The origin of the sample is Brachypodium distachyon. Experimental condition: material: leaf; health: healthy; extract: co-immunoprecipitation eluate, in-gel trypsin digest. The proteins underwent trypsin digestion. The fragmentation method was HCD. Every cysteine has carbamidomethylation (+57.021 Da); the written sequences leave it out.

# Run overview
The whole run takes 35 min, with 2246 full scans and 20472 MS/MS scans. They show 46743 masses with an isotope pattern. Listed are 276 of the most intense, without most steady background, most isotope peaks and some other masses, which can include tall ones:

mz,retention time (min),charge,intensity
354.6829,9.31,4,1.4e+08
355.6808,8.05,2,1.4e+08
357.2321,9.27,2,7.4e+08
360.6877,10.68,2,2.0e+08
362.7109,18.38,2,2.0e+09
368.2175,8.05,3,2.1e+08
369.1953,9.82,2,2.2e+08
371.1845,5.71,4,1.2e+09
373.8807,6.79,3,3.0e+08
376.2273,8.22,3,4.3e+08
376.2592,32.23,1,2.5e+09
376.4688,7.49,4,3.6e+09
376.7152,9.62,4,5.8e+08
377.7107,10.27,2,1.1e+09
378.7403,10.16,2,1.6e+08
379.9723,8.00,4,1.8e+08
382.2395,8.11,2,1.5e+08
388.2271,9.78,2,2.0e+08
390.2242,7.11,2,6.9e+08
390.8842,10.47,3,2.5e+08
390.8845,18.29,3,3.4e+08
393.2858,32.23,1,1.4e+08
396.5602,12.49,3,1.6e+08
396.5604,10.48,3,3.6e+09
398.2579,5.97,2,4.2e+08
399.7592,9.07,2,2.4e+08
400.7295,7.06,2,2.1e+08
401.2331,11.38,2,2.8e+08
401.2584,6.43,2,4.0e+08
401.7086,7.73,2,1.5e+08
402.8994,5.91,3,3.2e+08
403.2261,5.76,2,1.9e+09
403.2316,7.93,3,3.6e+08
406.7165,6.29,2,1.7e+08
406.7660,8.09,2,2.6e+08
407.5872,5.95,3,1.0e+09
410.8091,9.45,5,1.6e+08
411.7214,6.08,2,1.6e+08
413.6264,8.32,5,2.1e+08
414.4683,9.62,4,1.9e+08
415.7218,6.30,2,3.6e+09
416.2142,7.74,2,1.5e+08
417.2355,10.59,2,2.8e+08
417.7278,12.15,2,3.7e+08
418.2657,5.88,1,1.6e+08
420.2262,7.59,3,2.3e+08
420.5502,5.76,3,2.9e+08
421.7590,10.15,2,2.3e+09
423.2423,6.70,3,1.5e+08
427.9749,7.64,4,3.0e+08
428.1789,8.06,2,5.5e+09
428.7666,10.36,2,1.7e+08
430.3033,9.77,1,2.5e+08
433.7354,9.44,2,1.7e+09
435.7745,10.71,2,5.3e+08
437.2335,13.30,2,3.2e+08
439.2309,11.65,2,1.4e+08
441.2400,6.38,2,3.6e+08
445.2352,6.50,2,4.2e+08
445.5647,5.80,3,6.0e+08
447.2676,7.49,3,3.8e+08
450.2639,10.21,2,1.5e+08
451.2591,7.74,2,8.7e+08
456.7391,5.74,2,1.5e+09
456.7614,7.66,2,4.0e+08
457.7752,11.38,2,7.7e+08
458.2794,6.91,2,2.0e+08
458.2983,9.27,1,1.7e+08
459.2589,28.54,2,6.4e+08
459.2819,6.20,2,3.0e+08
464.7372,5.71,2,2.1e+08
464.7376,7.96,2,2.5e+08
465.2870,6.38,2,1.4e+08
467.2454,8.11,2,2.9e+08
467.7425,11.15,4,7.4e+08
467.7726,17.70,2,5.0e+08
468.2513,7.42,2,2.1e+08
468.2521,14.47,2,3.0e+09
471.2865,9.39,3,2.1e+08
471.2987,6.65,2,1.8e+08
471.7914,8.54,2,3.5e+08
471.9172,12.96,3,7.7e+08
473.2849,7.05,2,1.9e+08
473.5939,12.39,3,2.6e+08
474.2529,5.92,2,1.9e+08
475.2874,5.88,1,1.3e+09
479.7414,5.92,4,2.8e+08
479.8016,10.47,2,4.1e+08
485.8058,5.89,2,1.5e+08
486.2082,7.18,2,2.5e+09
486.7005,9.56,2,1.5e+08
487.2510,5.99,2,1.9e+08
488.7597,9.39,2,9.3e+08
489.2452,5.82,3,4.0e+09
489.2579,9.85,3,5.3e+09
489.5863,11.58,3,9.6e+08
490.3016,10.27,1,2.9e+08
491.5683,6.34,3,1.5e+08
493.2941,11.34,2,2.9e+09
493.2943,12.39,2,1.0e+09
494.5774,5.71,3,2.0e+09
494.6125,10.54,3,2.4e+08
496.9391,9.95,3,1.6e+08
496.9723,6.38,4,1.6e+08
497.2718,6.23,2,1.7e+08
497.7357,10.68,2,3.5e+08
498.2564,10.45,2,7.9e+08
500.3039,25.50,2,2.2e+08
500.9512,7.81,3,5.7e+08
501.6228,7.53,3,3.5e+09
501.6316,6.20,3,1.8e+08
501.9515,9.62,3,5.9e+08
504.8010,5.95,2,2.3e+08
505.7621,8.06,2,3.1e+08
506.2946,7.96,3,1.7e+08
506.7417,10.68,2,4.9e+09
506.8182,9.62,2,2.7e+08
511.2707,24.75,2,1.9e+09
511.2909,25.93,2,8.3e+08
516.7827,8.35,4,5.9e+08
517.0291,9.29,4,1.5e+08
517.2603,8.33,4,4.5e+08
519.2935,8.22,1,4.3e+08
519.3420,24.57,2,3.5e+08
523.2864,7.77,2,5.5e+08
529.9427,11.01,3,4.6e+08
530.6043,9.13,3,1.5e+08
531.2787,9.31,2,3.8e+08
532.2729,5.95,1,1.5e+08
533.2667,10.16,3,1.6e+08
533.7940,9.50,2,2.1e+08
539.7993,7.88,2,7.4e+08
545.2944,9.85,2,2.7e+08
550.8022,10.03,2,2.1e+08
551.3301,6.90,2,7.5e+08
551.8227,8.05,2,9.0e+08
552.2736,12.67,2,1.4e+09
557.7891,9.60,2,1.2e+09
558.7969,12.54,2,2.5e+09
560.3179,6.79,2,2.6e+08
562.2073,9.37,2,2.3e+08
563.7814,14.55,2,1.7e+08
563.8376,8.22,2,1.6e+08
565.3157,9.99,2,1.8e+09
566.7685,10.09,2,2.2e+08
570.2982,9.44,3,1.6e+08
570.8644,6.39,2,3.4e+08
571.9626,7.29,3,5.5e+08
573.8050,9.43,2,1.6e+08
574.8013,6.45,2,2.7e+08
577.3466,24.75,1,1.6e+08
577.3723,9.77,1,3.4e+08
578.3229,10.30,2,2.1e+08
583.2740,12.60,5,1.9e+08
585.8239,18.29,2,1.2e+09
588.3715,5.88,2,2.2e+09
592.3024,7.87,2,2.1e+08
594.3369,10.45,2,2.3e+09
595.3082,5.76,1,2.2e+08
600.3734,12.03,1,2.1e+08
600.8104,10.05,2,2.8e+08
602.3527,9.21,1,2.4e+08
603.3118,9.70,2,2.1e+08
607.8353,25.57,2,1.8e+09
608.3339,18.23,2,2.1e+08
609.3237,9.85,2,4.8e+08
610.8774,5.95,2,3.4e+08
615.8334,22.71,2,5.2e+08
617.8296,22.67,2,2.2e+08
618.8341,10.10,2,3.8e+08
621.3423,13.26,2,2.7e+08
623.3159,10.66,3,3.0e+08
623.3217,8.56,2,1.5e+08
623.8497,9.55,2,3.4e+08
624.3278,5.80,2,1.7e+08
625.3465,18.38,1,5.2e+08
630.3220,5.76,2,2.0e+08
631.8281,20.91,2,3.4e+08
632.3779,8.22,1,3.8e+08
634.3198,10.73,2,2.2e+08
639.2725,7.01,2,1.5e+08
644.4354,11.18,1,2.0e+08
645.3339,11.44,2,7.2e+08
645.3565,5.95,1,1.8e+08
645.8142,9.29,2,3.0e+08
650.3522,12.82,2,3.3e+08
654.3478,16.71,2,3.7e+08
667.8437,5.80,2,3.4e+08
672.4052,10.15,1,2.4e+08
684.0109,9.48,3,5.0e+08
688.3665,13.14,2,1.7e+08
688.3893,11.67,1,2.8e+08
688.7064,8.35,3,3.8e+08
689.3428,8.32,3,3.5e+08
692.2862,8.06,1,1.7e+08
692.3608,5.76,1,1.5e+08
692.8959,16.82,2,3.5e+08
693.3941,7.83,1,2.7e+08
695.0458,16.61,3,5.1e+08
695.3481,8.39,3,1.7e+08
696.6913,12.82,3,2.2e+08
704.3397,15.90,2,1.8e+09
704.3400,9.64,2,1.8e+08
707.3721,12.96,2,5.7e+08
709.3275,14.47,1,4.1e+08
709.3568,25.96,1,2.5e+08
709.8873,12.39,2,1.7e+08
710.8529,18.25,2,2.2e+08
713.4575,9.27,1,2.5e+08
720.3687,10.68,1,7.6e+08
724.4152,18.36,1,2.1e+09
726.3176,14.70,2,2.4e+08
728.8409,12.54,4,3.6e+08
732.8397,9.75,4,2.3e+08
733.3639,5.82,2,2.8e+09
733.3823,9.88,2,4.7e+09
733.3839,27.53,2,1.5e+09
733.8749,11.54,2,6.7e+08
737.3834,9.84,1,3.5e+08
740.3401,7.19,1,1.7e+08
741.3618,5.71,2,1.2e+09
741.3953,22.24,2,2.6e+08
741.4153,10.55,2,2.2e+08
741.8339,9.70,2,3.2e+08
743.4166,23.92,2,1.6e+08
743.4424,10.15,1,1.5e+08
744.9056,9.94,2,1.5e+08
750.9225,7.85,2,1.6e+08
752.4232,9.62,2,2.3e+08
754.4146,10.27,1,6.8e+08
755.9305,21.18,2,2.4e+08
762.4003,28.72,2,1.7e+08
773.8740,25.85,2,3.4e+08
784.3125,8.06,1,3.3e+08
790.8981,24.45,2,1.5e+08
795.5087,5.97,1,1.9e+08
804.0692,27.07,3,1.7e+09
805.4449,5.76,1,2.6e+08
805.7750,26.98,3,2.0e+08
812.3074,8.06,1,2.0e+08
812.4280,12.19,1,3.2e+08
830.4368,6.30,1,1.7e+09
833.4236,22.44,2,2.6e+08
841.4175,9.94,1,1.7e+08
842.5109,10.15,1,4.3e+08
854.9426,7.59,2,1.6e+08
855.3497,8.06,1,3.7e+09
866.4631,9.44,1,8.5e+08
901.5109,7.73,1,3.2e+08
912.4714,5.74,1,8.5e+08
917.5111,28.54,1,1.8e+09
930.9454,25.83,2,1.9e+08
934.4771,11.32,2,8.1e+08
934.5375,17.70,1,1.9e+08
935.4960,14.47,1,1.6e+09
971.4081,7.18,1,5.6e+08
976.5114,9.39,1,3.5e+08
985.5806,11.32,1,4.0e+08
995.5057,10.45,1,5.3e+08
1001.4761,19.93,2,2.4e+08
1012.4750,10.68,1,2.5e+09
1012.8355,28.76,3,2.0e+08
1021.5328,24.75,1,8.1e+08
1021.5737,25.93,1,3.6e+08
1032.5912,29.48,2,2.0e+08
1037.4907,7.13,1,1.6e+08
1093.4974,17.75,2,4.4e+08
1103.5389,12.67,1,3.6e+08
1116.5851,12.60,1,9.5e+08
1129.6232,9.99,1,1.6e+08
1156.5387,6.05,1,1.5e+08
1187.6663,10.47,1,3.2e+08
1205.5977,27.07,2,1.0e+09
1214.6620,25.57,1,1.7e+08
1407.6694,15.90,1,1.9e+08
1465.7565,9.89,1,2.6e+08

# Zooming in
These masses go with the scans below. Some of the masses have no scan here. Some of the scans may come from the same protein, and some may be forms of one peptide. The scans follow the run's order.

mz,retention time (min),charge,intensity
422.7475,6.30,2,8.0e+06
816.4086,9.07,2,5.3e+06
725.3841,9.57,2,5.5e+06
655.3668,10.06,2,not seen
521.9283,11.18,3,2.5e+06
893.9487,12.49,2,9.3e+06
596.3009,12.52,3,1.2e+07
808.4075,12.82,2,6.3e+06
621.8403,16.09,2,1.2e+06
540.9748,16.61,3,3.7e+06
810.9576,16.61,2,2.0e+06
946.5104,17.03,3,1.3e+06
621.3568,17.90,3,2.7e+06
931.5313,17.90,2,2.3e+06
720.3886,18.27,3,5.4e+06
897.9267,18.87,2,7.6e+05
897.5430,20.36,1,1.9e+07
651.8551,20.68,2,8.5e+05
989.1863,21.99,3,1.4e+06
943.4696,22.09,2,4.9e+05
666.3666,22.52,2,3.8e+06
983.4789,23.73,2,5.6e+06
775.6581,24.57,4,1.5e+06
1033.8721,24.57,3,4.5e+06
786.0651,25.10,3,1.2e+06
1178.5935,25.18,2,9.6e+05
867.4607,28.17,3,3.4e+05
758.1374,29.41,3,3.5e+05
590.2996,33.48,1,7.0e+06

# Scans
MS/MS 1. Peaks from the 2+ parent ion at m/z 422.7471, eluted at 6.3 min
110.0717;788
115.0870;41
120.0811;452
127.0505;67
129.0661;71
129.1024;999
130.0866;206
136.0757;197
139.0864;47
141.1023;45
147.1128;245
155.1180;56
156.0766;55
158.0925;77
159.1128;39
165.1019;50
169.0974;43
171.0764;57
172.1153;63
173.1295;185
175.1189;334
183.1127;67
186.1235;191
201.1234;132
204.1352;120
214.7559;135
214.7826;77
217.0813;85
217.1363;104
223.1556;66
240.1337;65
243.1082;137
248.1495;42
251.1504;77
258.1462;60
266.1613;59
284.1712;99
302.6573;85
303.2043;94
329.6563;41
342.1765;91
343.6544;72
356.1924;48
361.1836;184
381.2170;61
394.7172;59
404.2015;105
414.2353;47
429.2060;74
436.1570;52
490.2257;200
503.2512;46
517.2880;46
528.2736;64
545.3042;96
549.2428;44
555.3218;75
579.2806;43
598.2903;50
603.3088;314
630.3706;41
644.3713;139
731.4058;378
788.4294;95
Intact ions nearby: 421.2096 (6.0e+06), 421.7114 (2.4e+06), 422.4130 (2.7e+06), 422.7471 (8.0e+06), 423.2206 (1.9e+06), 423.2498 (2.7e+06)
Proposed peptide: ISVNQVGK
Reliability: almost certain
From: Tripeptidyl-peptidase 2 (LOC100840642, I1ICD4)
Interpreted peaks:
mz,ion
147.1128,y1
204.1352,y2
303.2043,y3
545.3042,y5
644.3713,y6
731.4058,y7
201.1234,b2
414.2353,b4
129.1024,y1-H2O
130.0866,y1-NH3
186.1235,y2-H2O
528.2736,y5-NH3
183.1127,b2-H2O
173.1295,a2
342.1765,int. VNQ
429.2060,int. SVNQ

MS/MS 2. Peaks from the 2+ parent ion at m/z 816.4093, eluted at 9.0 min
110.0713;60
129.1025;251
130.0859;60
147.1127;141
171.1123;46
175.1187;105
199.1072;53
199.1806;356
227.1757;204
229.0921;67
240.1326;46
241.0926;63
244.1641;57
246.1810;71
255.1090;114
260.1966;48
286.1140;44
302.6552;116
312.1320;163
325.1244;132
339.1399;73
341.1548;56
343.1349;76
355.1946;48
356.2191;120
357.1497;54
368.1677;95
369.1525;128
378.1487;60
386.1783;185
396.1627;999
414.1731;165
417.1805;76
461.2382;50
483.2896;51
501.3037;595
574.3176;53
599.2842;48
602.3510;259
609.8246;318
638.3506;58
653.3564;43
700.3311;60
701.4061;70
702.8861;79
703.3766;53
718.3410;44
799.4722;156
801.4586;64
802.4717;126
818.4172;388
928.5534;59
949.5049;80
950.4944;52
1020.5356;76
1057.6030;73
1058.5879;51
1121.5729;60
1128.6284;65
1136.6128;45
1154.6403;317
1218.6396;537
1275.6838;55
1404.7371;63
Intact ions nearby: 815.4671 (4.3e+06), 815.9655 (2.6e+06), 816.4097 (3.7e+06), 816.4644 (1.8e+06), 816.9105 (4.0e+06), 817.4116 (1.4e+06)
Proposed peptide: GGGGGGAPTAM[Oxidation]TVTPGTVK
Reliability: almost certain
From: Peptide deformylase (LOC100829595, I1HNK3)
Interpreted peaks:
mz,ion
147.1127,y1
246.1810,y2
501.3037,y5
602.3510,y6
802.4717,y8
949.5049,y9
1020.5356,y10
1121.5729,y11
1218.6396,y12
609.8246,y12++
229.0921,b4
286.1140,b5
343.1349,b6
414.1731,b7
129.1025,y1-H2O
130.0859,y1-NH3
483.2896,y5-H2O
1154.6403,y12-CH4SO
325.1244,b6-H2O
396.1627,b7-H2O
386.1783,a7
171.1123,int. PT-CO
199.1072,int. PT
355.1946,int. VTPG
417.1805,int. PTAM[Oxidation]

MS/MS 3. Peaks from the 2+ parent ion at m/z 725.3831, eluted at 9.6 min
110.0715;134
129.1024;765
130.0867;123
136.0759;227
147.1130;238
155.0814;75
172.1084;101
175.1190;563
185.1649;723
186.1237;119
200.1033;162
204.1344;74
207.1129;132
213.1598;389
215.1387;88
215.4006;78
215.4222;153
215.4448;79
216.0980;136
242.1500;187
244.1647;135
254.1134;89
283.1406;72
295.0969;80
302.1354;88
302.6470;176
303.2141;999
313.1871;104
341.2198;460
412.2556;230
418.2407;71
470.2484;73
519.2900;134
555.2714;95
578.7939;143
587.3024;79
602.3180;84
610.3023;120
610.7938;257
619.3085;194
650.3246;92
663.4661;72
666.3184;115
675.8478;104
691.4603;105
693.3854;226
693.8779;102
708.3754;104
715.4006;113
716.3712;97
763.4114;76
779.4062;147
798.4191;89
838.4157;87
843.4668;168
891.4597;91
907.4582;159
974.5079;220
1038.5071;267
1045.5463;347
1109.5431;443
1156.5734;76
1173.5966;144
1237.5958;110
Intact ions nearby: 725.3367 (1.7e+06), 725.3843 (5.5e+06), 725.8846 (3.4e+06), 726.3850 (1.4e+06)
Proposed peptide: VLQAMQLM[Oxidation]TDKR
Reliability: more likely than not
Other contenders: VLQAM[Oxidation]QLMTDKR, less likely
Localization is not certain.
From: CBS domain-containing protein (LOC100835895, I1GNK1)
Interpreted peaks (first sequence):
mz,ion
175.1190,y1
303.2141,y2
418.2407,y3
519.2900,y4
666.3184,y5
779.4062,y6
907.4582,y7
1038.5071,y8
1109.5431,y9
555.2714,y9++
1237.5958,y10
619.3085,y10++
675.8478,y11++
213.1598,b2
341.2198,b3
412.2556,b4
843.4668,y7-CH4SO
974.5079,y8-CH4SO
1045.5463,y9-CH4SO
1173.5966,y10-CH4SO
587.3024,y10-CH4SO++
610.3023,y10-H2O++
610.7938,y10-NH3++
185.1649,a2
693.3854,parent-CH4SO++
716.3712,parent-H2O++
172.1084,int. QA-CO
200.1033,int. QA
242.1500,int. LQ
313.1871,int. LQA

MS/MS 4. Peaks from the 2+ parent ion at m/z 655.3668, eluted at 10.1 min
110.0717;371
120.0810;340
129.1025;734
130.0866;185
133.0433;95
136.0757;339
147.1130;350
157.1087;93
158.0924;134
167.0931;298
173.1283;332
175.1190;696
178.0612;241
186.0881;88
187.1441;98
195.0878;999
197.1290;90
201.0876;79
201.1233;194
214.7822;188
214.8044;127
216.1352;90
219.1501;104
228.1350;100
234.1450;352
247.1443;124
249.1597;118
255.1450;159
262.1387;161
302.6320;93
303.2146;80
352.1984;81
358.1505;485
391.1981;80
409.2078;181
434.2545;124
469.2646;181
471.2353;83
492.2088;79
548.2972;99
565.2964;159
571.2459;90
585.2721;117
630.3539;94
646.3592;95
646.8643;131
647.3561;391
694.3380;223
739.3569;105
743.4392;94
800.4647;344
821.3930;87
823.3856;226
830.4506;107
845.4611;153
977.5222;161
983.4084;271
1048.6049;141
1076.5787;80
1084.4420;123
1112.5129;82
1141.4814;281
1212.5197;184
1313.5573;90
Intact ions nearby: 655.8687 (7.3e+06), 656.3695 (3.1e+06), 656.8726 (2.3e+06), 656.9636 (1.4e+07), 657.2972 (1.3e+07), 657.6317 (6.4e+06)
Proposed peptide: LTTGHGLLQVDR
Reliability: highly likely
From: Tripeptidyl-peptidase 2 (LOC100840642, I1ICD4)
Interpreted peaks:
mz,ion
175.1190,y1
630.3539,y5
743.4392,y6
800.4647,y7
469.2646,y8++
548.2972,y10++
157.1087,y1-H2O
158.0924,y1-NH3
977.5222,y9-NH3
197.1290,b2-H2O
187.1441,a2
646.3592,parent-H2O++
110.0717,Imm-H
646.8643,parent-H2O++ 13C

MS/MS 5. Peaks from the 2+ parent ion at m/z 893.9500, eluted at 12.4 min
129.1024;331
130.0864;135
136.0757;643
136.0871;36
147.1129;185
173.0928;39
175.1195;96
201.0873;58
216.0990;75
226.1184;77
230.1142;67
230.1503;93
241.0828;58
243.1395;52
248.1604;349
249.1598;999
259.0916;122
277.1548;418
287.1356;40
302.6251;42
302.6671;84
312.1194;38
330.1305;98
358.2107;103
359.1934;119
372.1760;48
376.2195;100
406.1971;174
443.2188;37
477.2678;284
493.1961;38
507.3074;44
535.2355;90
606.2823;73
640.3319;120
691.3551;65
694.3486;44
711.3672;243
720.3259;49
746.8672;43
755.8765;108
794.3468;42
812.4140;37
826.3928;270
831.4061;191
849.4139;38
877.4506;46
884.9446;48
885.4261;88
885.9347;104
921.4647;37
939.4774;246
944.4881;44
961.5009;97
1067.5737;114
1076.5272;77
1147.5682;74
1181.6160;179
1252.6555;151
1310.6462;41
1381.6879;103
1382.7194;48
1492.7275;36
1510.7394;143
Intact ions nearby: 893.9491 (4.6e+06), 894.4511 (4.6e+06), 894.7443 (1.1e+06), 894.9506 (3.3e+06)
Proposed peptide: YIEEANKIDAYTQTK
Reliability: almost certain
From: GST N-terminal domain-containing protein (LOC100842990, I1H6R7)
Interpreted peaks:
mz,ion
147.1129,y1
248.1604,y2
376.2195,y3
477.2678,y4
640.3319,y5
711.3672,y6
826.3928,y7
939.4774,y8
1067.5737,y9
1181.6160,y10
1252.6555,y11
1381.6879,y12
691.3551,y12++
1510.7394,y13
755.8765,y13++
812.4140,y14++
277.1548,b2
406.1971,b3
535.2355,b4
606.2823,b5
720.3259,b6
961.5009,b8
1076.5272,b9
1147.5682,b10
129.1024,y1-H2O
130.0864,y1-NH3
230.1503,y2-H2O
358.2107,y3-H2O
359.1934,y3-NH3
694.3486,y6-NH3
921.4647,y8-H2O
1492.7275,y13-H2O
746.8672,y13-H2O++
249.1598,a2
884.9446,parent-H2O++
885.4261,parent-NH3++
173.0928,int. EA-CO
201.0873,int. EA
230.1142,int. TQ
241.0828,int. EE-H2O
259.0916,int. EE
312.1194,int. EEA-H2O
330.1305,int. EEA
372.1760,int. IEE
136.0757,Imm-Y
885.9347,parent-NH3++ 13C

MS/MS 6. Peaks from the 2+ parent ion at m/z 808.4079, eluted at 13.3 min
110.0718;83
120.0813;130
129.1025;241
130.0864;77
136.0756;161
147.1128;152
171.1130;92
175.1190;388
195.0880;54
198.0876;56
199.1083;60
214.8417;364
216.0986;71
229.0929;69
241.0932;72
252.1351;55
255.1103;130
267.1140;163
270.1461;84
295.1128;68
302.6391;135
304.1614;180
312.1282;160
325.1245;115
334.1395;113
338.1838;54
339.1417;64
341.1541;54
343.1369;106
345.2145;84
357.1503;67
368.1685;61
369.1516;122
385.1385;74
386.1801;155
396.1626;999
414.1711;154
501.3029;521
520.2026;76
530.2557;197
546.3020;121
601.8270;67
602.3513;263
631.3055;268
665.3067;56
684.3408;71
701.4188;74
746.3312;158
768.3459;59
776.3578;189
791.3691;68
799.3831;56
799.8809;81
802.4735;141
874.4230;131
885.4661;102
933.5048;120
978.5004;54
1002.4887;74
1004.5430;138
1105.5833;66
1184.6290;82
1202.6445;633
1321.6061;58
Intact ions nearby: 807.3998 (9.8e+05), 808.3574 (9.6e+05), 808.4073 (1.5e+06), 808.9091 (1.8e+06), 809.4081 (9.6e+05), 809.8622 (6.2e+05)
Compared with scan 2, this peptide measures about 16.00 Da lighter. Recurring here: that scan's b4, b6, b7, y1, y5, y6 and y8. Moved by the same mass, divided by the ion's charge: that scan's y9 to 933.5048, y10 to 1004.5430, y11 to 1105.5833, y12 to 1202.6445, y12++ to 601.8270.
Proposed peptide: GGGGGGAPTAMTVTPGTVK
Reliability: almost certain
From: Peptide deformylase (LOC100829595, I1HNK3)
Interpreted peaks:
mz,ion
147.1128,y1
501.3029,y5
602.3513,y6
701.4188,y7
802.4735,y8
933.5048,y9
1004.5430,y10
1105.5833,y11
1202.6445,y12
601.8270,y12++
229.0929,b4
343.1369,b6
414.1711,b7
129.1025,y1-H2O
130.0864,y1-NH3
1184.6290,y12-H2O
325.1245,b6-H2O
396.1626,b7-H2O
665.3067,b10-H2O
386.1801,a7
171.1130,int. PT-CO
199.1083,int. PT
252.1351,int. APT-H2O
270.1461,int. APT

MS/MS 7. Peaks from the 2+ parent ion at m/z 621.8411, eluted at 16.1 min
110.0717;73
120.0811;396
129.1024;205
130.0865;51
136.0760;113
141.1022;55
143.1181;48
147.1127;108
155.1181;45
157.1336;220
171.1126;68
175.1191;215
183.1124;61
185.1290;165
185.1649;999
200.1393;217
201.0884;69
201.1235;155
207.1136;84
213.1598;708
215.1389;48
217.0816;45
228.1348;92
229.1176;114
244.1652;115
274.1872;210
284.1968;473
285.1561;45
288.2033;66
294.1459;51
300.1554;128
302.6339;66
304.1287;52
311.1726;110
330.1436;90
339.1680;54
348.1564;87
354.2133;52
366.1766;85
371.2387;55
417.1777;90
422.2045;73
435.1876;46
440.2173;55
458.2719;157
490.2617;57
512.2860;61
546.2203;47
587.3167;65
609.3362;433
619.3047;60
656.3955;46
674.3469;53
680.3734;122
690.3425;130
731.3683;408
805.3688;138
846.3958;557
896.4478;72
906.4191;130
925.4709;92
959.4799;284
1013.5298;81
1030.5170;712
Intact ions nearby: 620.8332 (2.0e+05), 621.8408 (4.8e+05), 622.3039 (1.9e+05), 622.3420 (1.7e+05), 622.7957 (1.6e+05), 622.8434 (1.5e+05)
Proposed peptide: VIALDGSESPVR
Reliability: almost certain
From: Tripeptidyl-peptidase 2 (LOC100840642, I1ICD4)
Interpreted peaks:
mz,ion
175.1191,y1
274.1872,y2
371.2387,y3
458.2719,y4
587.3167,y5
674.3469,y6
731.3683,y7
846.3958,y8
959.4799,y9
1030.5170,y10
213.1598,b2
284.1968,b3
354.2133,y3-NH3
185.1649,a2
157.1336,int. IA-CO
185.1290,int. IA
201.1235,int. LD-CO
217.0816,int. SE
229.1176,int. LD
300.1554,int. ALD

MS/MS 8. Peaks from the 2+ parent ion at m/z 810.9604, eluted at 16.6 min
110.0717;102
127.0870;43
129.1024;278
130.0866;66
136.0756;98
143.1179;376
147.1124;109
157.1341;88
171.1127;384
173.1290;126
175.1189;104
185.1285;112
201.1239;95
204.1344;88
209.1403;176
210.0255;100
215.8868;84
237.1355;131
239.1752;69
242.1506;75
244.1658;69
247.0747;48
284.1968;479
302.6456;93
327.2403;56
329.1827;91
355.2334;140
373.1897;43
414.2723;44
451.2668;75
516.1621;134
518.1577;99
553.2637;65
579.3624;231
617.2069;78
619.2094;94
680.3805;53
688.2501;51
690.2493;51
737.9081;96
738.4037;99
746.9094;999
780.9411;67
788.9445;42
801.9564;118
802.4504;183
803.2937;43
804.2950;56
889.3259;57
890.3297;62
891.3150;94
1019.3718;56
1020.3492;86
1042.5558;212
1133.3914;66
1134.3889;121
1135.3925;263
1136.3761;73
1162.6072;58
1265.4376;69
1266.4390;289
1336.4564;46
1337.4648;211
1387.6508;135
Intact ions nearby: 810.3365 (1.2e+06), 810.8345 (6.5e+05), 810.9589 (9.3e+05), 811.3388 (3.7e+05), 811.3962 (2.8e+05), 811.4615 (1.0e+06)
Proposed peptide: SIAGIVTERDYLRK
Reliability: highly likely
From: CBS domain-containing protein (LOC100835895, I1GNK1)
Interpreted peaks:
mz,ion
147.1124,y1
579.3624,y4
201.1239,b2
329.1827,b4
1042.5558,b10
737.9081,b13++
129.1024,y1-H2O
130.0866,y1-NH3
173.1290,a2
244.1658,a3
801.9564,parent-H2O++
802.4504,parent-NH3++
136.0756,Imm-Y
738.4037,b13++ 13C

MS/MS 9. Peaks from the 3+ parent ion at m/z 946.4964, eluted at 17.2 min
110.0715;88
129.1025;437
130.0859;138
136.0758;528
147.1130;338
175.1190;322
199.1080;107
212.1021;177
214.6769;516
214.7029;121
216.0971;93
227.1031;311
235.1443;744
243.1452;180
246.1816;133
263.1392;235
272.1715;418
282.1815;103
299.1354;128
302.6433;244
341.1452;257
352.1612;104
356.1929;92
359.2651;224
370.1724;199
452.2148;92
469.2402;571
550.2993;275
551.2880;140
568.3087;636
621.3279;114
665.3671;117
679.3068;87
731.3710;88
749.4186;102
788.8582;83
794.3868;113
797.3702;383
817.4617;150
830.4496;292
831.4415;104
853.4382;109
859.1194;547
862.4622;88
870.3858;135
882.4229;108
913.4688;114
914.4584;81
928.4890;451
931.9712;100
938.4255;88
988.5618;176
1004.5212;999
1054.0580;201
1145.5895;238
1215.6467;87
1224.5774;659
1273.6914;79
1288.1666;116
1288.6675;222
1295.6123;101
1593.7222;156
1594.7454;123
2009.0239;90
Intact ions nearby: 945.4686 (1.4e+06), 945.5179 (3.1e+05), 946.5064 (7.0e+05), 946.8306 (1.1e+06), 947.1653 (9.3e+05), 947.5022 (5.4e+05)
Proposed peptide: VYPENKVPSLEHDNQVKGESLDLVK
Reliability: highly likely
From: GST N-terminal domain-containing protein (LOC100842990, I1H6R7)
Interpreted peaks:
mz,ion
147.1130,y1
246.1816,y2
359.2651,y3
988.5618,y9
665.3671,y12++
1004.5212,y18++
1054.0580,y19++
1288.1666,y23++
859.1194,y23+++
913.4688,y24+++
263.1392,b2
731.3710,b6
830.4496,b7
129.1025,y1-H2O
130.0859,y1-NH3
235.1443,a2
341.1452,int. PEN
469.2402,int. PENK
568.3087,int. PENKV
679.3068,int. PSLEHD
110.0715,Imm-H
136.0758,Imm-Y
1288.6675,y23++ 13C

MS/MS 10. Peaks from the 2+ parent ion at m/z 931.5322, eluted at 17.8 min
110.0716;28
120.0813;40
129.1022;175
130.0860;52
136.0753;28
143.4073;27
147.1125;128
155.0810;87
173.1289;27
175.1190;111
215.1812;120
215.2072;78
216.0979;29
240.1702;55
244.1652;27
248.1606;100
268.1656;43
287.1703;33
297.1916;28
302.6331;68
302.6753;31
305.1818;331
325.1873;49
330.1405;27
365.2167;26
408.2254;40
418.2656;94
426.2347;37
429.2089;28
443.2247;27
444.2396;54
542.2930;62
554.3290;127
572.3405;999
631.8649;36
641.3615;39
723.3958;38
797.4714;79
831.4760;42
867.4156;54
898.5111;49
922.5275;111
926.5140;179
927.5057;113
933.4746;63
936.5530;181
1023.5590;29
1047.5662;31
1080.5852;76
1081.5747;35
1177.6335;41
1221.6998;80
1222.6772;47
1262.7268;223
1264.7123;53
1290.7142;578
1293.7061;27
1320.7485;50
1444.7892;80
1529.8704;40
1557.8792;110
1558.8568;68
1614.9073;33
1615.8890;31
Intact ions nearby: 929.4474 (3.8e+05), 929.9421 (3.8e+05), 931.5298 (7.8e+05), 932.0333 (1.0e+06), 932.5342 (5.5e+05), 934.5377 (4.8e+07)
Proposed peptide: LSGGQVVREPGPLPGIGTK
Reliability: almost certain
From: lactoylglutathione lyase (LOC100839008, I1HZJ3)
Interpreted peaks:
mz,ion
147.1125,y1
248.1606,y2
305.1818,y3
418.2656,y4
572.3405,y6
936.5530,y10
1221.6998,y12
831.4760,y17++
443.2247,b5
542.2930,b6
641.3615,b7
797.4714,b8
926.5140,b9
1023.5590,b10
1080.5852,b11
1177.6335,b12
1290.7142,b13
1444.7892,b15
1557.8792,b16
1614.9073,b17
129.1022,y1-H2O
130.0860,y1-NH3
287.1703,y3-H2O
554.3290,y6-H2O
1529.8704,y15-H2O
173.1289,a2
898.5111,a9
1262.7268,a13
922.5275,parent-H2O++
155.0810,int. PG
268.1656,int. GPL
325.1873,int. PGIG
330.1405,int. SGGQ
365.2167,int. PGPL
426.2347,int. PGIGT

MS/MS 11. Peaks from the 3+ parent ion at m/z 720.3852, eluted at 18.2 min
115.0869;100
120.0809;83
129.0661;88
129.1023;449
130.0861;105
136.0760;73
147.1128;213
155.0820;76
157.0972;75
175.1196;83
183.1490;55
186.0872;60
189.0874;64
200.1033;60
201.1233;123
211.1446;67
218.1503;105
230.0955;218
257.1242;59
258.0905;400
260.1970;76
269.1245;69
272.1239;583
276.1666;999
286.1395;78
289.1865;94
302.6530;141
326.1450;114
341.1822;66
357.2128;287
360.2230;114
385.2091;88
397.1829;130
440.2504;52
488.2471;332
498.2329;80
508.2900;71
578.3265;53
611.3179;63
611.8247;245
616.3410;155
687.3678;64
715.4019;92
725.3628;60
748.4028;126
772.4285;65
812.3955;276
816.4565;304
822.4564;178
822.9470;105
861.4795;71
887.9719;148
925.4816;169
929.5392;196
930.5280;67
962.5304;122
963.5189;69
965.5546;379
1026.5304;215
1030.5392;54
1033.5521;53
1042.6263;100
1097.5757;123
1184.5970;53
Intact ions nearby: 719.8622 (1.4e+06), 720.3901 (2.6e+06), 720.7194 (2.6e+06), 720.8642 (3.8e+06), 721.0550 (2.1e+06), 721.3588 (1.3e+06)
Proposed peptide: VGDIMTEENKLITVKPDTR
Reliability: almost certain
From: CBS domain-containing protein (LOC100835895, I1GNK1)
Interpreted peaks:
mz,ion
175.1196,y1
276.1666,y2
488.2471,y4
616.3410,y5
816.4565,y7
929.5392,y8
1042.6263,y9
822.4564,y14++
887.9719,y15++
1030.5392,y18++
157.0972,b2
272.1239,b3
385.2091,b4
498.2329,b5-H2O
129.1023,a2
357.2128,a4
201.1233,int. TV
286.1395,int. GDI
341.1822,int. KPD
440.2504,int. VKPD

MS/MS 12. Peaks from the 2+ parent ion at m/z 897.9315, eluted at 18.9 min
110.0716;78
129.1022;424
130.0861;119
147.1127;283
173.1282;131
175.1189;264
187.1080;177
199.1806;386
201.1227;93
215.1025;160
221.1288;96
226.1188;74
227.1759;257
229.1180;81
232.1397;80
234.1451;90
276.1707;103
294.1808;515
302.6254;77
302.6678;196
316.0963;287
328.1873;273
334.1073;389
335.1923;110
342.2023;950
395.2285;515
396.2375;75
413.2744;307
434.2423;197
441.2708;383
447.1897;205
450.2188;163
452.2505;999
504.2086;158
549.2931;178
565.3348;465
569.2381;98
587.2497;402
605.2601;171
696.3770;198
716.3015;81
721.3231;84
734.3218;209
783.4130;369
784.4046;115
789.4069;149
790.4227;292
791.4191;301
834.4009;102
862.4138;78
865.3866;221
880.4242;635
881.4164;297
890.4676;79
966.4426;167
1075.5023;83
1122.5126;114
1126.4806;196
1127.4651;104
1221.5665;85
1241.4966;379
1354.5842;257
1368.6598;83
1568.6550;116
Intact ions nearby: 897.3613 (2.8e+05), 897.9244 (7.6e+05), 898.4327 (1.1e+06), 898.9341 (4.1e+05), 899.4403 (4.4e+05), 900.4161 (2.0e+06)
Proposed peptide: ILDVIDCTGSGDVDTSK
Reliability: almost certain
From: Tripeptidyl-peptidase 2 (LOC100840642, I1ICD4)
Interpreted peaks:
mz,ion
147.1127,y1
234.1451,y2
335.1923,y3
450.2188,y4
549.2931,y5
865.3866,y9
966.4426,y10
1126.4806,y11
1241.4966,y12
1354.5842,y13
1568.6550,y15
227.1759,b2
342.2023,b3
441.2708,b4
129.1022,y1-H2O
130.0861,y1-NH3
199.1806,a2
413.2744,a4
328.1873,int. LDV

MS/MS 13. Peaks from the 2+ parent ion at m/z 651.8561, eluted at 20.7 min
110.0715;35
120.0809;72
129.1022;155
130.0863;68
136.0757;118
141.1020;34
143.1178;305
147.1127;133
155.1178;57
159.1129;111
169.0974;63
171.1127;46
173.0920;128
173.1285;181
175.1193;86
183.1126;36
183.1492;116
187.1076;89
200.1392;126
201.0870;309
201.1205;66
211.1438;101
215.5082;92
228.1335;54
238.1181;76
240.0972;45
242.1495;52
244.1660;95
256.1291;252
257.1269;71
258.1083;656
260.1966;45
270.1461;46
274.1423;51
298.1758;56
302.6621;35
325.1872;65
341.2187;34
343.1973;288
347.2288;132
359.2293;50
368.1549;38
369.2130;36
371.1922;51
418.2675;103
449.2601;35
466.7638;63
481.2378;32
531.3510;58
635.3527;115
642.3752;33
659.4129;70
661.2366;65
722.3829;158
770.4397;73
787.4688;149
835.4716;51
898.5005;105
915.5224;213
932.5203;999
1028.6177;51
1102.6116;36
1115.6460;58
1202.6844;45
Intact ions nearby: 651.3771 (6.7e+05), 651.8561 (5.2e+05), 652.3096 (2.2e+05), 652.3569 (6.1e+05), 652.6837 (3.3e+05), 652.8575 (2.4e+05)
Proposed peptide: AEGIPLSPYTVR
Reliability: almost certain
From: Tripeptidyl-peptidase 2 (LOC100840642, I1ICD4)
Interpreted peaks:
mz,ion
175.1193,y1
635.3527,y5
722.3829,y6
835.4716,y7
932.5203,y8
466.7638,y8++
201.0870,b2
258.1083,b3
371.1922,b4
240.0972,b3-H2O
173.0920,a2
343.1973,a4
298.1758,int. PLS
136.0757,Imm-Y
Probably co-isolated: VSSIQQQLASLK (2+, m/z 651.38): y1 147.1127, b2 187.1076, y2 260.1966, b3 274.1423, y3 347.2288, y4 418.2675, y5 531.3510, y6 659.4129, y7 787.4688, y8 915.5224, y10 1115.6460

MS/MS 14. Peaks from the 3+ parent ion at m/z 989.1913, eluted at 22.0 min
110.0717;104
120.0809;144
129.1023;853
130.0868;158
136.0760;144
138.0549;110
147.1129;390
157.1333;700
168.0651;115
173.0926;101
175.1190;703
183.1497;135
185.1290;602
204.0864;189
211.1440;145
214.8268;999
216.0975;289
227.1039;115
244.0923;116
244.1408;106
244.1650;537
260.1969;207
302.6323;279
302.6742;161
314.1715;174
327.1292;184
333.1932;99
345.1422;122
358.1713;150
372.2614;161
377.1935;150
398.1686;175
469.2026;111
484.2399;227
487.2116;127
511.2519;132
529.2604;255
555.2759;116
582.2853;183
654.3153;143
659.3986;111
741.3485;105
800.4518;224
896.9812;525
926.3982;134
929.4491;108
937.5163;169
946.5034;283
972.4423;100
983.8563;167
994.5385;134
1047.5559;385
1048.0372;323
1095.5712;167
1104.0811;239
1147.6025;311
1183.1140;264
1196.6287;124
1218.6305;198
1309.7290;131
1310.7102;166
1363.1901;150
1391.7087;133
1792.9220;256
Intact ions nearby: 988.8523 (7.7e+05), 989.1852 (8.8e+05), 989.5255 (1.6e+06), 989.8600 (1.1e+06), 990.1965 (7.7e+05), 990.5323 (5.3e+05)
Proposed peptide: AIENTAASISDVPEEKLTTGHGLLQVDR picked at isotope +1
Reliability: highly likely
From: Tripeptidyl-peptidase 2 (LOC100840642, I1ICD4)
Interpreted peaks:
mz,ion
175.1190,y1
800.4518,y7
937.5163,y8
994.5385,y9
1095.5712,y10
1196.6287,y11
1309.7290,y12
1792.9220,y16
896.9812,y16++
946.5034,y17++
1047.5559,y19++
1104.0811,y20++
1147.6025,y21++
1183.1140,y22++
1218.6305,y23++
185.1290,b2
314.1715,b3
529.2604,b5
511.2519,b5-H2O
582.2853,b6-H2O
654.3153,b7-NH3
741.3485,b8-NH3
157.1333,a2
173.0926,int. TA
216.0975,int. NT
244.0923,int. EN
358.1713,int. NTAA
484.2399,int. PEEK
110.0717,Imm-H

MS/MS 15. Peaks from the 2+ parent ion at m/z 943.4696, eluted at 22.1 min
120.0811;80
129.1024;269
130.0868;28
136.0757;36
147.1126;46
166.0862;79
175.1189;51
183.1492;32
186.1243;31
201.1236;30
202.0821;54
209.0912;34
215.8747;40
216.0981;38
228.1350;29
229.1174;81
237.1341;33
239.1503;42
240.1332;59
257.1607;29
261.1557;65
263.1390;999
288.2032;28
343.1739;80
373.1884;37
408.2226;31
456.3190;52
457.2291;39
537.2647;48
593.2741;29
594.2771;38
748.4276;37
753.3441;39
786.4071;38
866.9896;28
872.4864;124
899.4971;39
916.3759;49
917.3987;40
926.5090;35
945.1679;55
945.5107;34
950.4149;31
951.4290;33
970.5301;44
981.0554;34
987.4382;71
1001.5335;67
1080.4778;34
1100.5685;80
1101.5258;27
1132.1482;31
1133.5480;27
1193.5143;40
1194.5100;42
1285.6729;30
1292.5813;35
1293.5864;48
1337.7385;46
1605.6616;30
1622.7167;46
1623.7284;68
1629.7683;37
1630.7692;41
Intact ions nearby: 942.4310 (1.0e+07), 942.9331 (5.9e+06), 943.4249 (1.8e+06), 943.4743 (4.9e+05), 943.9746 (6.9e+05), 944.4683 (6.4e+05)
Proposed peptide: KQSAEELLAYTDEFNK
Reliability: almost certain
From: GST N-terminal domain-containing protein (LOC100842990, I1H6R7)
Interpreted peaks:
mz,ion
147.1126,y1
261.1557,y2
408.2226,y3
537.2647,y4
753.3441,y6
987.4382,y8
1629.7683,y14
257.1607,b2
786.4071,b7
899.4971,b8
970.5301,b9
129.1024,y1-H2O
130.0868,y1-NH3
239.1503,b2-H2O
240.1332,b2-NH3
120.0811,Imm-F
136.0757,Imm-Y
1630.7692,y14 13C

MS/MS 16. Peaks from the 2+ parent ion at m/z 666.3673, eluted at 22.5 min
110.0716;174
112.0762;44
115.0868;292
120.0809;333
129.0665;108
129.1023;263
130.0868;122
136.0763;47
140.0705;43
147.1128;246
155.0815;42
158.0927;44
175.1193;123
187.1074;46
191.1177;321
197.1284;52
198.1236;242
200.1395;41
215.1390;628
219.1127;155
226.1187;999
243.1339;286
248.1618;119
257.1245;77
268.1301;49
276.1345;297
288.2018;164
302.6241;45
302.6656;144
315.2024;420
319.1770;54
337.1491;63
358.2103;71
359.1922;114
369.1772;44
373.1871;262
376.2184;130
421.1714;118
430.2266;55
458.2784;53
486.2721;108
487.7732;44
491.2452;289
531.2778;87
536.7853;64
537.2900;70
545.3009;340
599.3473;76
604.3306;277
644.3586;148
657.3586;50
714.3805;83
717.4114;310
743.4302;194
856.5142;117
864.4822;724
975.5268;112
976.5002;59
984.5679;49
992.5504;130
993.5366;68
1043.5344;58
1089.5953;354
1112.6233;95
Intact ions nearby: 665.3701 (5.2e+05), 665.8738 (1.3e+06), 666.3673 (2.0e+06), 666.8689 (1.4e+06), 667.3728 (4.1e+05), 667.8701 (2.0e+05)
Proposed peptide: LEPQFLLDQTK
Reliability: almost certain
From: GST N-terminal domain-containing protein (LOC100842990, I1H6R7)
Interpreted peaks:
mz,ion
147.1128,y1
248.1618,y2
376.2184,y3
491.2452,y4
604.3306,y5
302.6656,y5++
717.4114,y6
864.4822,y7
992.5504,y8
1089.5953,y9
545.3009,y9++
243.1339,b2
129.1023,y1-H2O
130.0868,y1-NH3
358.2103,y3-H2O
359.1922,y3-NH3
487.7732,y8-H2O++
536.7853,y9-NH3++
215.1390,a2
657.3586,parent-H2O++
198.1236,int. PQ-CO
226.1187,int. PQ
276.1345,int. QF
373.1871,int. PQF
486.2721,int. PQFL
714.3805,int. PQFLLD
120.0809,Imm-F
537.2900,y9-NH3++ 13C

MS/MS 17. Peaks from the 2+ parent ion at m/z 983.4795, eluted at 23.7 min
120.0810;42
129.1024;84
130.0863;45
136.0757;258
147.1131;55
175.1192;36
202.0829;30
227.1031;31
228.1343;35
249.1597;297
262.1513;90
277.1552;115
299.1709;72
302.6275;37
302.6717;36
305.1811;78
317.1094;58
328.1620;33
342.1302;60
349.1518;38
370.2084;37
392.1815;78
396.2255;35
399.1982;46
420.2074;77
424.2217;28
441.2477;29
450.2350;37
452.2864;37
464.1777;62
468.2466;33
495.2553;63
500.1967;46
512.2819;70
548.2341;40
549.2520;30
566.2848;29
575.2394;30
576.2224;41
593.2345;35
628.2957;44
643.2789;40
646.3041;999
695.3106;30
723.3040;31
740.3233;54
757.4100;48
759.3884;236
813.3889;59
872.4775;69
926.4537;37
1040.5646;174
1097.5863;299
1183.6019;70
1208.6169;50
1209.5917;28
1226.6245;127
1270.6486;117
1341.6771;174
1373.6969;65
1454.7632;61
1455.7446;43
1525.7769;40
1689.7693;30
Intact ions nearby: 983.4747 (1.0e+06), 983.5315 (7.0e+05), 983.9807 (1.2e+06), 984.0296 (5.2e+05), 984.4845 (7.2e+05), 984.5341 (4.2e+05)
Proposed peptide: YIDSNFEGPALLPEDSAK
Reliability: almost certain
From: GST N-terminal domain-containing protein (LOC100842990, I1H6R7)
Interpreted peaks:
mz,ion
147.1131,y1
305.1811,y3
420.2074,y4
549.2520,y5
646.3041,y6
759.3884,y7
872.4775,y8
1040.5646,y10
1097.5863,y11
1226.6245,y12
1373.6969,y13
277.1552,b2
392.1815,b3
740.3233,b6
129.1024,y1-H2O
130.0863,y1-NH3
628.2957,y6-H2O
1208.6169,y12-H2O
1209.5917,y12-NH3
575.2394,b5-H2O
576.2224,b5-NH3
723.3040,b6-NH3
249.1597,a2
202.0829,int. SN
227.1031,int. PE
317.1094,int. DSN
342.1302,int. PED
349.1518,int. SNF
464.1777,int. DSNF
500.1967,int. PEDSA
120.0810,Imm-F
136.0757,Imm-Y

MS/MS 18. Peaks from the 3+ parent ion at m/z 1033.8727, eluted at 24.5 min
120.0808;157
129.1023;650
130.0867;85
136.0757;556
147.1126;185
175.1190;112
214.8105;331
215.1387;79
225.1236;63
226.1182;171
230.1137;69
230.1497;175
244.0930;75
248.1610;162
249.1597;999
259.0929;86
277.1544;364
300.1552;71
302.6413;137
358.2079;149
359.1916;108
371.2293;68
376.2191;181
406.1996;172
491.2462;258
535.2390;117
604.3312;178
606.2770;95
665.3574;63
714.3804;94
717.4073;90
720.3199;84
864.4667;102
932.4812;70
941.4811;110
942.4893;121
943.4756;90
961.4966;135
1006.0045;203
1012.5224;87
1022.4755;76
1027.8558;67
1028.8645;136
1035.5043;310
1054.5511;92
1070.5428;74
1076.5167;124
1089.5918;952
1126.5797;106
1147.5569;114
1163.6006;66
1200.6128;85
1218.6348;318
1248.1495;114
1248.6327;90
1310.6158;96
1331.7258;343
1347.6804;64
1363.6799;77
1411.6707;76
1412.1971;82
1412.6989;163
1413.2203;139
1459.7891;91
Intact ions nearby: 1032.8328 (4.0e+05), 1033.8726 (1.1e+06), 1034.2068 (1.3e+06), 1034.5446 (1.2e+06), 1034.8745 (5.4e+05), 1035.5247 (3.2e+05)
Relative to scan 5, the neutral mass is about 1312.71 Da heavier. Shared peaks include scan 5's b5, b6, b8, b9, b10, y1, y2 and y3.
Proposed peptide: YIEEANKIDAYTQTKLEPQFLLDQTK
Reliability: almost certain
From: GST N-terminal domain-containing protein (LOC100842990, I1H6R7)
Interpreted peaks:
mz,ion
147.1126,y1
248.1610,y2
376.2191,y3
491.2462,y4
604.3312,y5
717.4073,y6
864.4667,y7
1089.5918,y9
1218.6348,y10
1331.7258,y11
1459.7891,y12
1012.5224,y17++
1126.5797,y19++
1347.6804,y23++
1412.1971,y24++
277.1544,b2
406.1996,b3
535.2390,b4
606.2770,b5
720.3199,b6
961.4966,b8
1076.5167,b9
1147.5569,b10
1310.6158,b11
1411.6707,b12
941.4811,b16++
1006.0045,b17++
1054.5511,b18++
1248.6327,b21++
129.1023,y1-H2O
130.0867,y1-NH3
230.1497,y2-H2O
358.2079,y3-H2O
359.1916,y3-NH3
1200.6128,y10-H2O
943.4756,b8-H2O
932.4812,b16-H2O++
249.1597,a2
1027.8558,parent-H2O+++
226.1182,int. PQ
230.1137,int. TQ
244.0930,int. DQ
259.0929,int. EE
300.1552,int. IDA
371.2293,int. KLE
714.3804,int. PQFLLD
120.0808,Imm-F
136.0757,Imm-Y
1412.6989,y24++ 13C

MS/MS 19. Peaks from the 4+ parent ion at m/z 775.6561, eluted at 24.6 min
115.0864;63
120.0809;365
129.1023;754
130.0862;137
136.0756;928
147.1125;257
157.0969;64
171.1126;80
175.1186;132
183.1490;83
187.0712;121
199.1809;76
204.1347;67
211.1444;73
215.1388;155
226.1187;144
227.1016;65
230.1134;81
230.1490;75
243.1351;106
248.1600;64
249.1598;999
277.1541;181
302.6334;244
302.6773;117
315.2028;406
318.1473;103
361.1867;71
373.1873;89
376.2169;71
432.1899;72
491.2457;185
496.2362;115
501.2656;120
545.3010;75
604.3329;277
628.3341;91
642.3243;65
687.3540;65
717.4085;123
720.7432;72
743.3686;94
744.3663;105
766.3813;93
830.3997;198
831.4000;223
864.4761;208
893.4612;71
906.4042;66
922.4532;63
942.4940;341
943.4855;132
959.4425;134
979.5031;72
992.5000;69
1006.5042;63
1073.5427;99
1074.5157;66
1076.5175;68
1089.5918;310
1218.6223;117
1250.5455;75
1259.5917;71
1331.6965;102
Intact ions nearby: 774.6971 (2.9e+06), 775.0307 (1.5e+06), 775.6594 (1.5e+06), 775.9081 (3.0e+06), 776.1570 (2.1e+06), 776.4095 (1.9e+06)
Same neutral mass as scan 18, at another charge and at about the same time. Recurring here: scan 18's y3, y4, y5, y6, y7, y9, y10 and y11.
Proposed peptide: YIEEANKIDAYTQTKLEPQFLLDQTK
Reliability: almost certain
From: GST N-terminal domain-containing protein (LOC100842990, I1H6R7)
Interpreted peaks:
mz,ion
147.1125,y1
248.1600,y2
376.2169,y3
491.2457,y4
604.3329,y5
717.4085,y6
864.4761,y7
1089.5918,y9
545.3010,y9++
1218.6223,y10
1331.6965,y11
979.5031,y25+++
277.1541,b2
1076.5175,b9
129.1023,y1-H2O
130.0862,y1-NH3
230.1490,y2-H2O
830.3997,b7-H2O
831.4000,b7-NH3
943.4855,b8-H2O
249.1598,a2
187.0712,int. DA
215.1388,int. IE-CO
226.1187,int. PQ
227.1016,int. EP
230.1134,int. TQ
243.1351,int. IE
373.1873,int. PQF
120.0809,Imm-F
136.0756,Imm-Y

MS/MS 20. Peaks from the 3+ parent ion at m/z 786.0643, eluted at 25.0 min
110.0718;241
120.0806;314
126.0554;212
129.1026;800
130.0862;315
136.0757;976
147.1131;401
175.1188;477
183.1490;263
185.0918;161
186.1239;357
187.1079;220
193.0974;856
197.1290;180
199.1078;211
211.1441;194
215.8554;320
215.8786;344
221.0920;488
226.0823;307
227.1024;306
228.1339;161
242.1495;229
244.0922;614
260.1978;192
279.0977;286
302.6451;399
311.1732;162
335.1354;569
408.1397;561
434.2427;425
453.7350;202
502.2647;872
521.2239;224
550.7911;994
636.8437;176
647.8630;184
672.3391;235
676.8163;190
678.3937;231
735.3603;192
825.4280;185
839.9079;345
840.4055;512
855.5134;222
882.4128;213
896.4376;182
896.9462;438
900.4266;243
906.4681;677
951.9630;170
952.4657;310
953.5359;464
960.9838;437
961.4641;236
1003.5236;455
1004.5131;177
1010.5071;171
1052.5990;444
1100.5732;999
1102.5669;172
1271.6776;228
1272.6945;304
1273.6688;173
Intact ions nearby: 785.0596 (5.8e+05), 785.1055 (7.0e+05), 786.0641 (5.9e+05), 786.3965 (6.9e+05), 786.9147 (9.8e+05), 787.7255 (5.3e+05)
Proposed peptide: ENLPPSLTSTSEPPPLFDGTTR
Reliability: highly likely
From: GST N-terminal domain-containing protein (LOC100842990, I1H6R7)
Interpreted peaks:
mz,ion
175.1188,y1
906.4681,y8
453.7350,y8++
1003.5236,y9
502.2647,y9++
1100.5732,y10
550.7911,y10++
244.0922,b2
226.0823,b2-H2O
120.0806,Imm-F
Probably co-isolated: YDEIVKEVSSYLK (2+, m/z 786.92): y1 147.1131, y2 260.1978, b2 279.0977, b3 408.1397, b4 521.2239, y8 953.5359, y9 1052.5990

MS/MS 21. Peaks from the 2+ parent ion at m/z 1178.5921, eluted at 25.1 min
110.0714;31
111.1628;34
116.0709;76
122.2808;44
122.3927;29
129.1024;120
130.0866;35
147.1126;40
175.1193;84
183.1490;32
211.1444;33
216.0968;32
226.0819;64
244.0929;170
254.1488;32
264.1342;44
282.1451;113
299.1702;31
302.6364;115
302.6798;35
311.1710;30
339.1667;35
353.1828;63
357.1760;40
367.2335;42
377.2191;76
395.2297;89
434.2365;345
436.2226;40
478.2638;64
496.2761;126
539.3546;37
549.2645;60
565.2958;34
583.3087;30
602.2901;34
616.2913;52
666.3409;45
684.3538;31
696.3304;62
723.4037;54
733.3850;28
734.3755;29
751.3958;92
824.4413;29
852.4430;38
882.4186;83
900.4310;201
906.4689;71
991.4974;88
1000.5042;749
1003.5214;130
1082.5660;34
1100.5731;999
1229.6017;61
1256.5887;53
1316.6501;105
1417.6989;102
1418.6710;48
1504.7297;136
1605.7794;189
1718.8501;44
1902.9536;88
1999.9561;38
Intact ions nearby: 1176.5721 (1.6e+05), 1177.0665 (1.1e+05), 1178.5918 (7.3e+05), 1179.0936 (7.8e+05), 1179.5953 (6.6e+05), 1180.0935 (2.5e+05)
Same neutral mass as scan 20, in a different charge state and at about the same time. Recurring here: that scan's b2, y1, y8, y9 and y10.
Proposed peptide: ENLPPSLTSTSEPPPLFDGTTR
Reliability: almost certain
From: GST N-terminal domain-containing protein (LOC100842990, I1H6R7)
Interpreted peaks:
mz,ion
175.1193,y1
377.2191,y3
434.2365,y4
549.2645,y5
696.3304,y6
906.4689,y8
1003.5214,y9
1100.5731,y10
1316.6501,y12
1417.6989,y13
1504.7297,y14
1605.7794,y15
1718.8501,y16
1902.9536,y18
1000.5042,y19++
244.0929,b2
357.1760,b3
751.3958,b7
852.4430,b8
1082.5660,y10-H2O
991.4974,y19-H2O++
226.0819,b2-H2O
339.1667,b3-H2O
436.2226,b4-H2O
733.3850,b7-H2O
734.3755,b7-NH3
216.0968,a2
723.4037,a7
183.1490,int. LP-CO
211.1444,int. LP
264.1342,int. PPS-H2O
282.1451,int. PPS
395.2297,int. LPPS
496.2761,int. PPSLT
583.3087,int. PPSLTS

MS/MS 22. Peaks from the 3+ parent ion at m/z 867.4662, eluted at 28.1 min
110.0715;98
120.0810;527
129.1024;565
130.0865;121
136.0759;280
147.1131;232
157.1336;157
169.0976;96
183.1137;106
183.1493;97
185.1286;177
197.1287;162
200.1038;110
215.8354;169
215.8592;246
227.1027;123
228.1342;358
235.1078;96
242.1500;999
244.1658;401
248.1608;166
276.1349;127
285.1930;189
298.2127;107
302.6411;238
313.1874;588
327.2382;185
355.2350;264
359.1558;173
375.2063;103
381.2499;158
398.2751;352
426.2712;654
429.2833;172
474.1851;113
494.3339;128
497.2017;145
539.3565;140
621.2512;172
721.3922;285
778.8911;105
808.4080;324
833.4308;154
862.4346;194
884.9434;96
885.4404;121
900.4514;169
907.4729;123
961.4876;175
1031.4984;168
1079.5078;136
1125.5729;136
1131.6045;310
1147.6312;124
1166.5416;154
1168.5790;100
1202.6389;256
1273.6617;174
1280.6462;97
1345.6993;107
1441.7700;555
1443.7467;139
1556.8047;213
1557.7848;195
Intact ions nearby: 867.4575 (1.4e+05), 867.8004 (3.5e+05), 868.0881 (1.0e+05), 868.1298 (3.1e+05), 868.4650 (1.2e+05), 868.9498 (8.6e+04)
Proposed peptide: GALIAIFDSGVDPAAAGLQTTSDGKPK
Reliability: highly likely
From: Tripeptidyl-peptidase 2 (LOC100840642, I1ICD4)
Interpreted peaks:
mz,ion
147.1131,y1
244.1658,y2
429.2833,y4
833.4308,y8
961.4876,y9
1131.6045,y11
1202.6389,y12
1273.6617,y13
1441.7700,y15
721.3922,y15++
1556.8047,y16
778.8911,y16++
900.4514,y19++
1031.4984,y21++
242.1500,b3
355.2350,b4
426.2712,b5
539.3565,b6
129.1024,y1-H2O
130.0865,y1-NH3
327.2382,a4
398.2751,a5
157.1336,int. AL-CO
169.0976,int. PA
185.1286,int. AL
200.1038,int. AAG
298.2127,int. ALI
313.1874,int. AAGL
359.1558,int. DSGV
120.0810,Imm-F

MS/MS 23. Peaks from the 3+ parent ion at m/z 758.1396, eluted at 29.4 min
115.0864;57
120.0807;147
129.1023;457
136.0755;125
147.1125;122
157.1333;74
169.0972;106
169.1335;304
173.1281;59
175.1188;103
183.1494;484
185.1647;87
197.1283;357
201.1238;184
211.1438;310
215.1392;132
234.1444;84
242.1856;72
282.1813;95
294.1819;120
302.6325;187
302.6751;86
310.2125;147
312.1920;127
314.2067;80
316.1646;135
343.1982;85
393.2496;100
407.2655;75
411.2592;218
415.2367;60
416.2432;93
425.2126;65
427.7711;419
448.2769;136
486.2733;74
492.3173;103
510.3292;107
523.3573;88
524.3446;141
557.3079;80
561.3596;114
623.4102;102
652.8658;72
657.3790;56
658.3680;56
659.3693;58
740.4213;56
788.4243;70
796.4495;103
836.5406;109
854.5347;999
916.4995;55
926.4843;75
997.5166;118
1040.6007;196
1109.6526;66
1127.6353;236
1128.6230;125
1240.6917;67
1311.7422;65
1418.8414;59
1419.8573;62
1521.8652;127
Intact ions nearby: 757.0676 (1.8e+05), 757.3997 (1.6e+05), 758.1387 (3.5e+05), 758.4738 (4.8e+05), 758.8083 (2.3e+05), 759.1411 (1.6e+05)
Proposed peptide: VPITVIKPIALSGEPPVLTLSK
Reliability: almost certain
From: Tripeptidyl-peptidase 2 (LOC100840642, I1ICD4)
Interpreted peaks:
mz,ion
147.1125,y1
234.1444,y2
448.2769,y4
561.3596,y5
854.5347,y8
427.7711,y8++
1040.6007,y10
1127.6353,y11
1311.7422,y13
1521.8652,y15
197.1283,b2
310.2125,b3
411.2592,b4
510.3292,b5
623.4102,b6
1418.8414,b14
129.1023,y1-H2O
393.2496,b4-H2O
492.3173,b5-H2O
169.1335,a2
173.1281,int. TV-CO
183.1494,int. PI-CO
201.1238,int. TV
211.1438,int. PI
215.1392,int. IT
242.1856,int. IK
282.1813,int. PIA
294.1819,int. PPV
312.1920,int. PIT
314.2067,int. ITV
407.2655,int. PPVL
524.3446,int. PITVI

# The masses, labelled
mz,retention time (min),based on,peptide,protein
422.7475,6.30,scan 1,ISVNQVGK,Tripeptidyl-peptidase 2 (I1ICD4)
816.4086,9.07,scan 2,GGGGGGAPTAM[Oxidation]TVTPGTVK,Peptide deformylase (I1HNK3)
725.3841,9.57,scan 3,VLQAMQLM[Oxidation]TDKR (site uncertain),CBS domain-containing protein (I1GNK1)
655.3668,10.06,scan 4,LTTGHGLLQVDR,Tripeptidyl-peptidase 2 (I1ICD4)
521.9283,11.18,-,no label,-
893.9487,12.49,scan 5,YIEEANKIDAYTQTK,GST N-terminal domain-containing protein (I1H6R7)
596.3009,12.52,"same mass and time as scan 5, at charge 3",YIEEANKIDAYTQTK,GST N-terminal domain-containing protein (I1H6R7)
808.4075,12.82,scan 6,GGGGGGAPTAMTVTPGTVK,Peptide deformylase (I1HNK3)
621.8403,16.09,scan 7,VIALDGSESPVR,Tripeptidyl-peptidase 2 (I1ICD4)
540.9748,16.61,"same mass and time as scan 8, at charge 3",SIAGIVTERDYLRK,CBS domain-containing protein (I1GNK1)
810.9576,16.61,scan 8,SIAGIVTERDYLRK,CBS domain-containing protein (I1GNK1)
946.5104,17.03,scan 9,VYPENKVPSLEHDNQVKGESLDLVK,GST N-terminal domain-containing protein (I1H6R7)
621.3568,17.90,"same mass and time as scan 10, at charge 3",LSGGQVVREPGPLPGIGTK,lactoylglutathione lyase (I1HZJ3)
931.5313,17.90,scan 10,LSGGQVVREPGPLPGIGTK,lactoylglutathione lyase (I1HZJ3)
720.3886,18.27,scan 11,VGDIMTEENKLITVKPDTR,CBS domain-containing protein (I1GNK1)
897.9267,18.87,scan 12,ILDVIDCTGSGDVDTSK,Tripeptidyl-peptidase 2 (I1ICD4)
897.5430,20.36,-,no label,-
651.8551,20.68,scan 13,AEGIPLSPYTVR,Tripeptidyl-peptidase 2 (I1ICD4)
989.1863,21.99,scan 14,AIENTAASISDVPEEKLTTGHGLLQVDR picked at isotope +1,Tripeptidyl-peptidase 2 (I1ICD4)
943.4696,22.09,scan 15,KQSAEELLAYTDEFNK,GST N-terminal domain-containing protein (I1H6R7)
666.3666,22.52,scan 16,LEPQFLLDQTK,GST N-terminal domain-containing protein (I1H6R7)
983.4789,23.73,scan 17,YIDSNFEGPALLPEDSAK,GST N-terminal domain-containing protein (I1H6R7)
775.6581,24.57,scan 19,YIEEANKIDAYTQTKLEPQFLLDQTK,GST N-terminal domain-containing protein (I1H6R7)
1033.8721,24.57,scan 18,YIEEANKIDAYTQTKLEPQFLLDQTK,GST N-terminal domain-containing protein (I1H6R7)
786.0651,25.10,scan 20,ENLPPSLTSTSEPPPLFDGTTR,GST N-terminal domain-containing protein (I1H6R7)
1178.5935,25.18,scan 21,ENLPPSLTSTSEPPPLFDGTTR,GST N-terminal domain-containing protein (I1H6R7)
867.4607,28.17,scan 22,GALIAIFDSGVDPAAAGLQTTSDGKPK,Tripeptidyl-peptidase 2 (I1ICD4)
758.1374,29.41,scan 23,VPITVIKPIALSGEPPVLTLSK,Tripeptidyl-peptidase 2 (I1ICD4)
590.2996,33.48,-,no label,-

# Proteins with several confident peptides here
- Scans 1, 4, 7, 12, 13, 14, 22 and 23: 8 peptides of Tripeptidyl-peptidase 2 (LOC100840642, I1ICD4). These scans cover residues 115-158, 554-565, 567-594, 612-619, 725-746 and 858-869 of its 1356 residues.
- Scans 3, 8 and 11: 3 peptides of CBS domain-containing protein (LOC100835895, I1GNK1). These scans cover residues 105-118 and 131-161 of its 205 residues.
- Scans 5, 9, 15, 16, 17, 18, 19, 20 and 21: 7 peptides of GST N-terminal domain-containing protein (LOC100842990, I1H6R7). These scans cover residues 71-92, 136-194 and 270-295 of its 301 residues.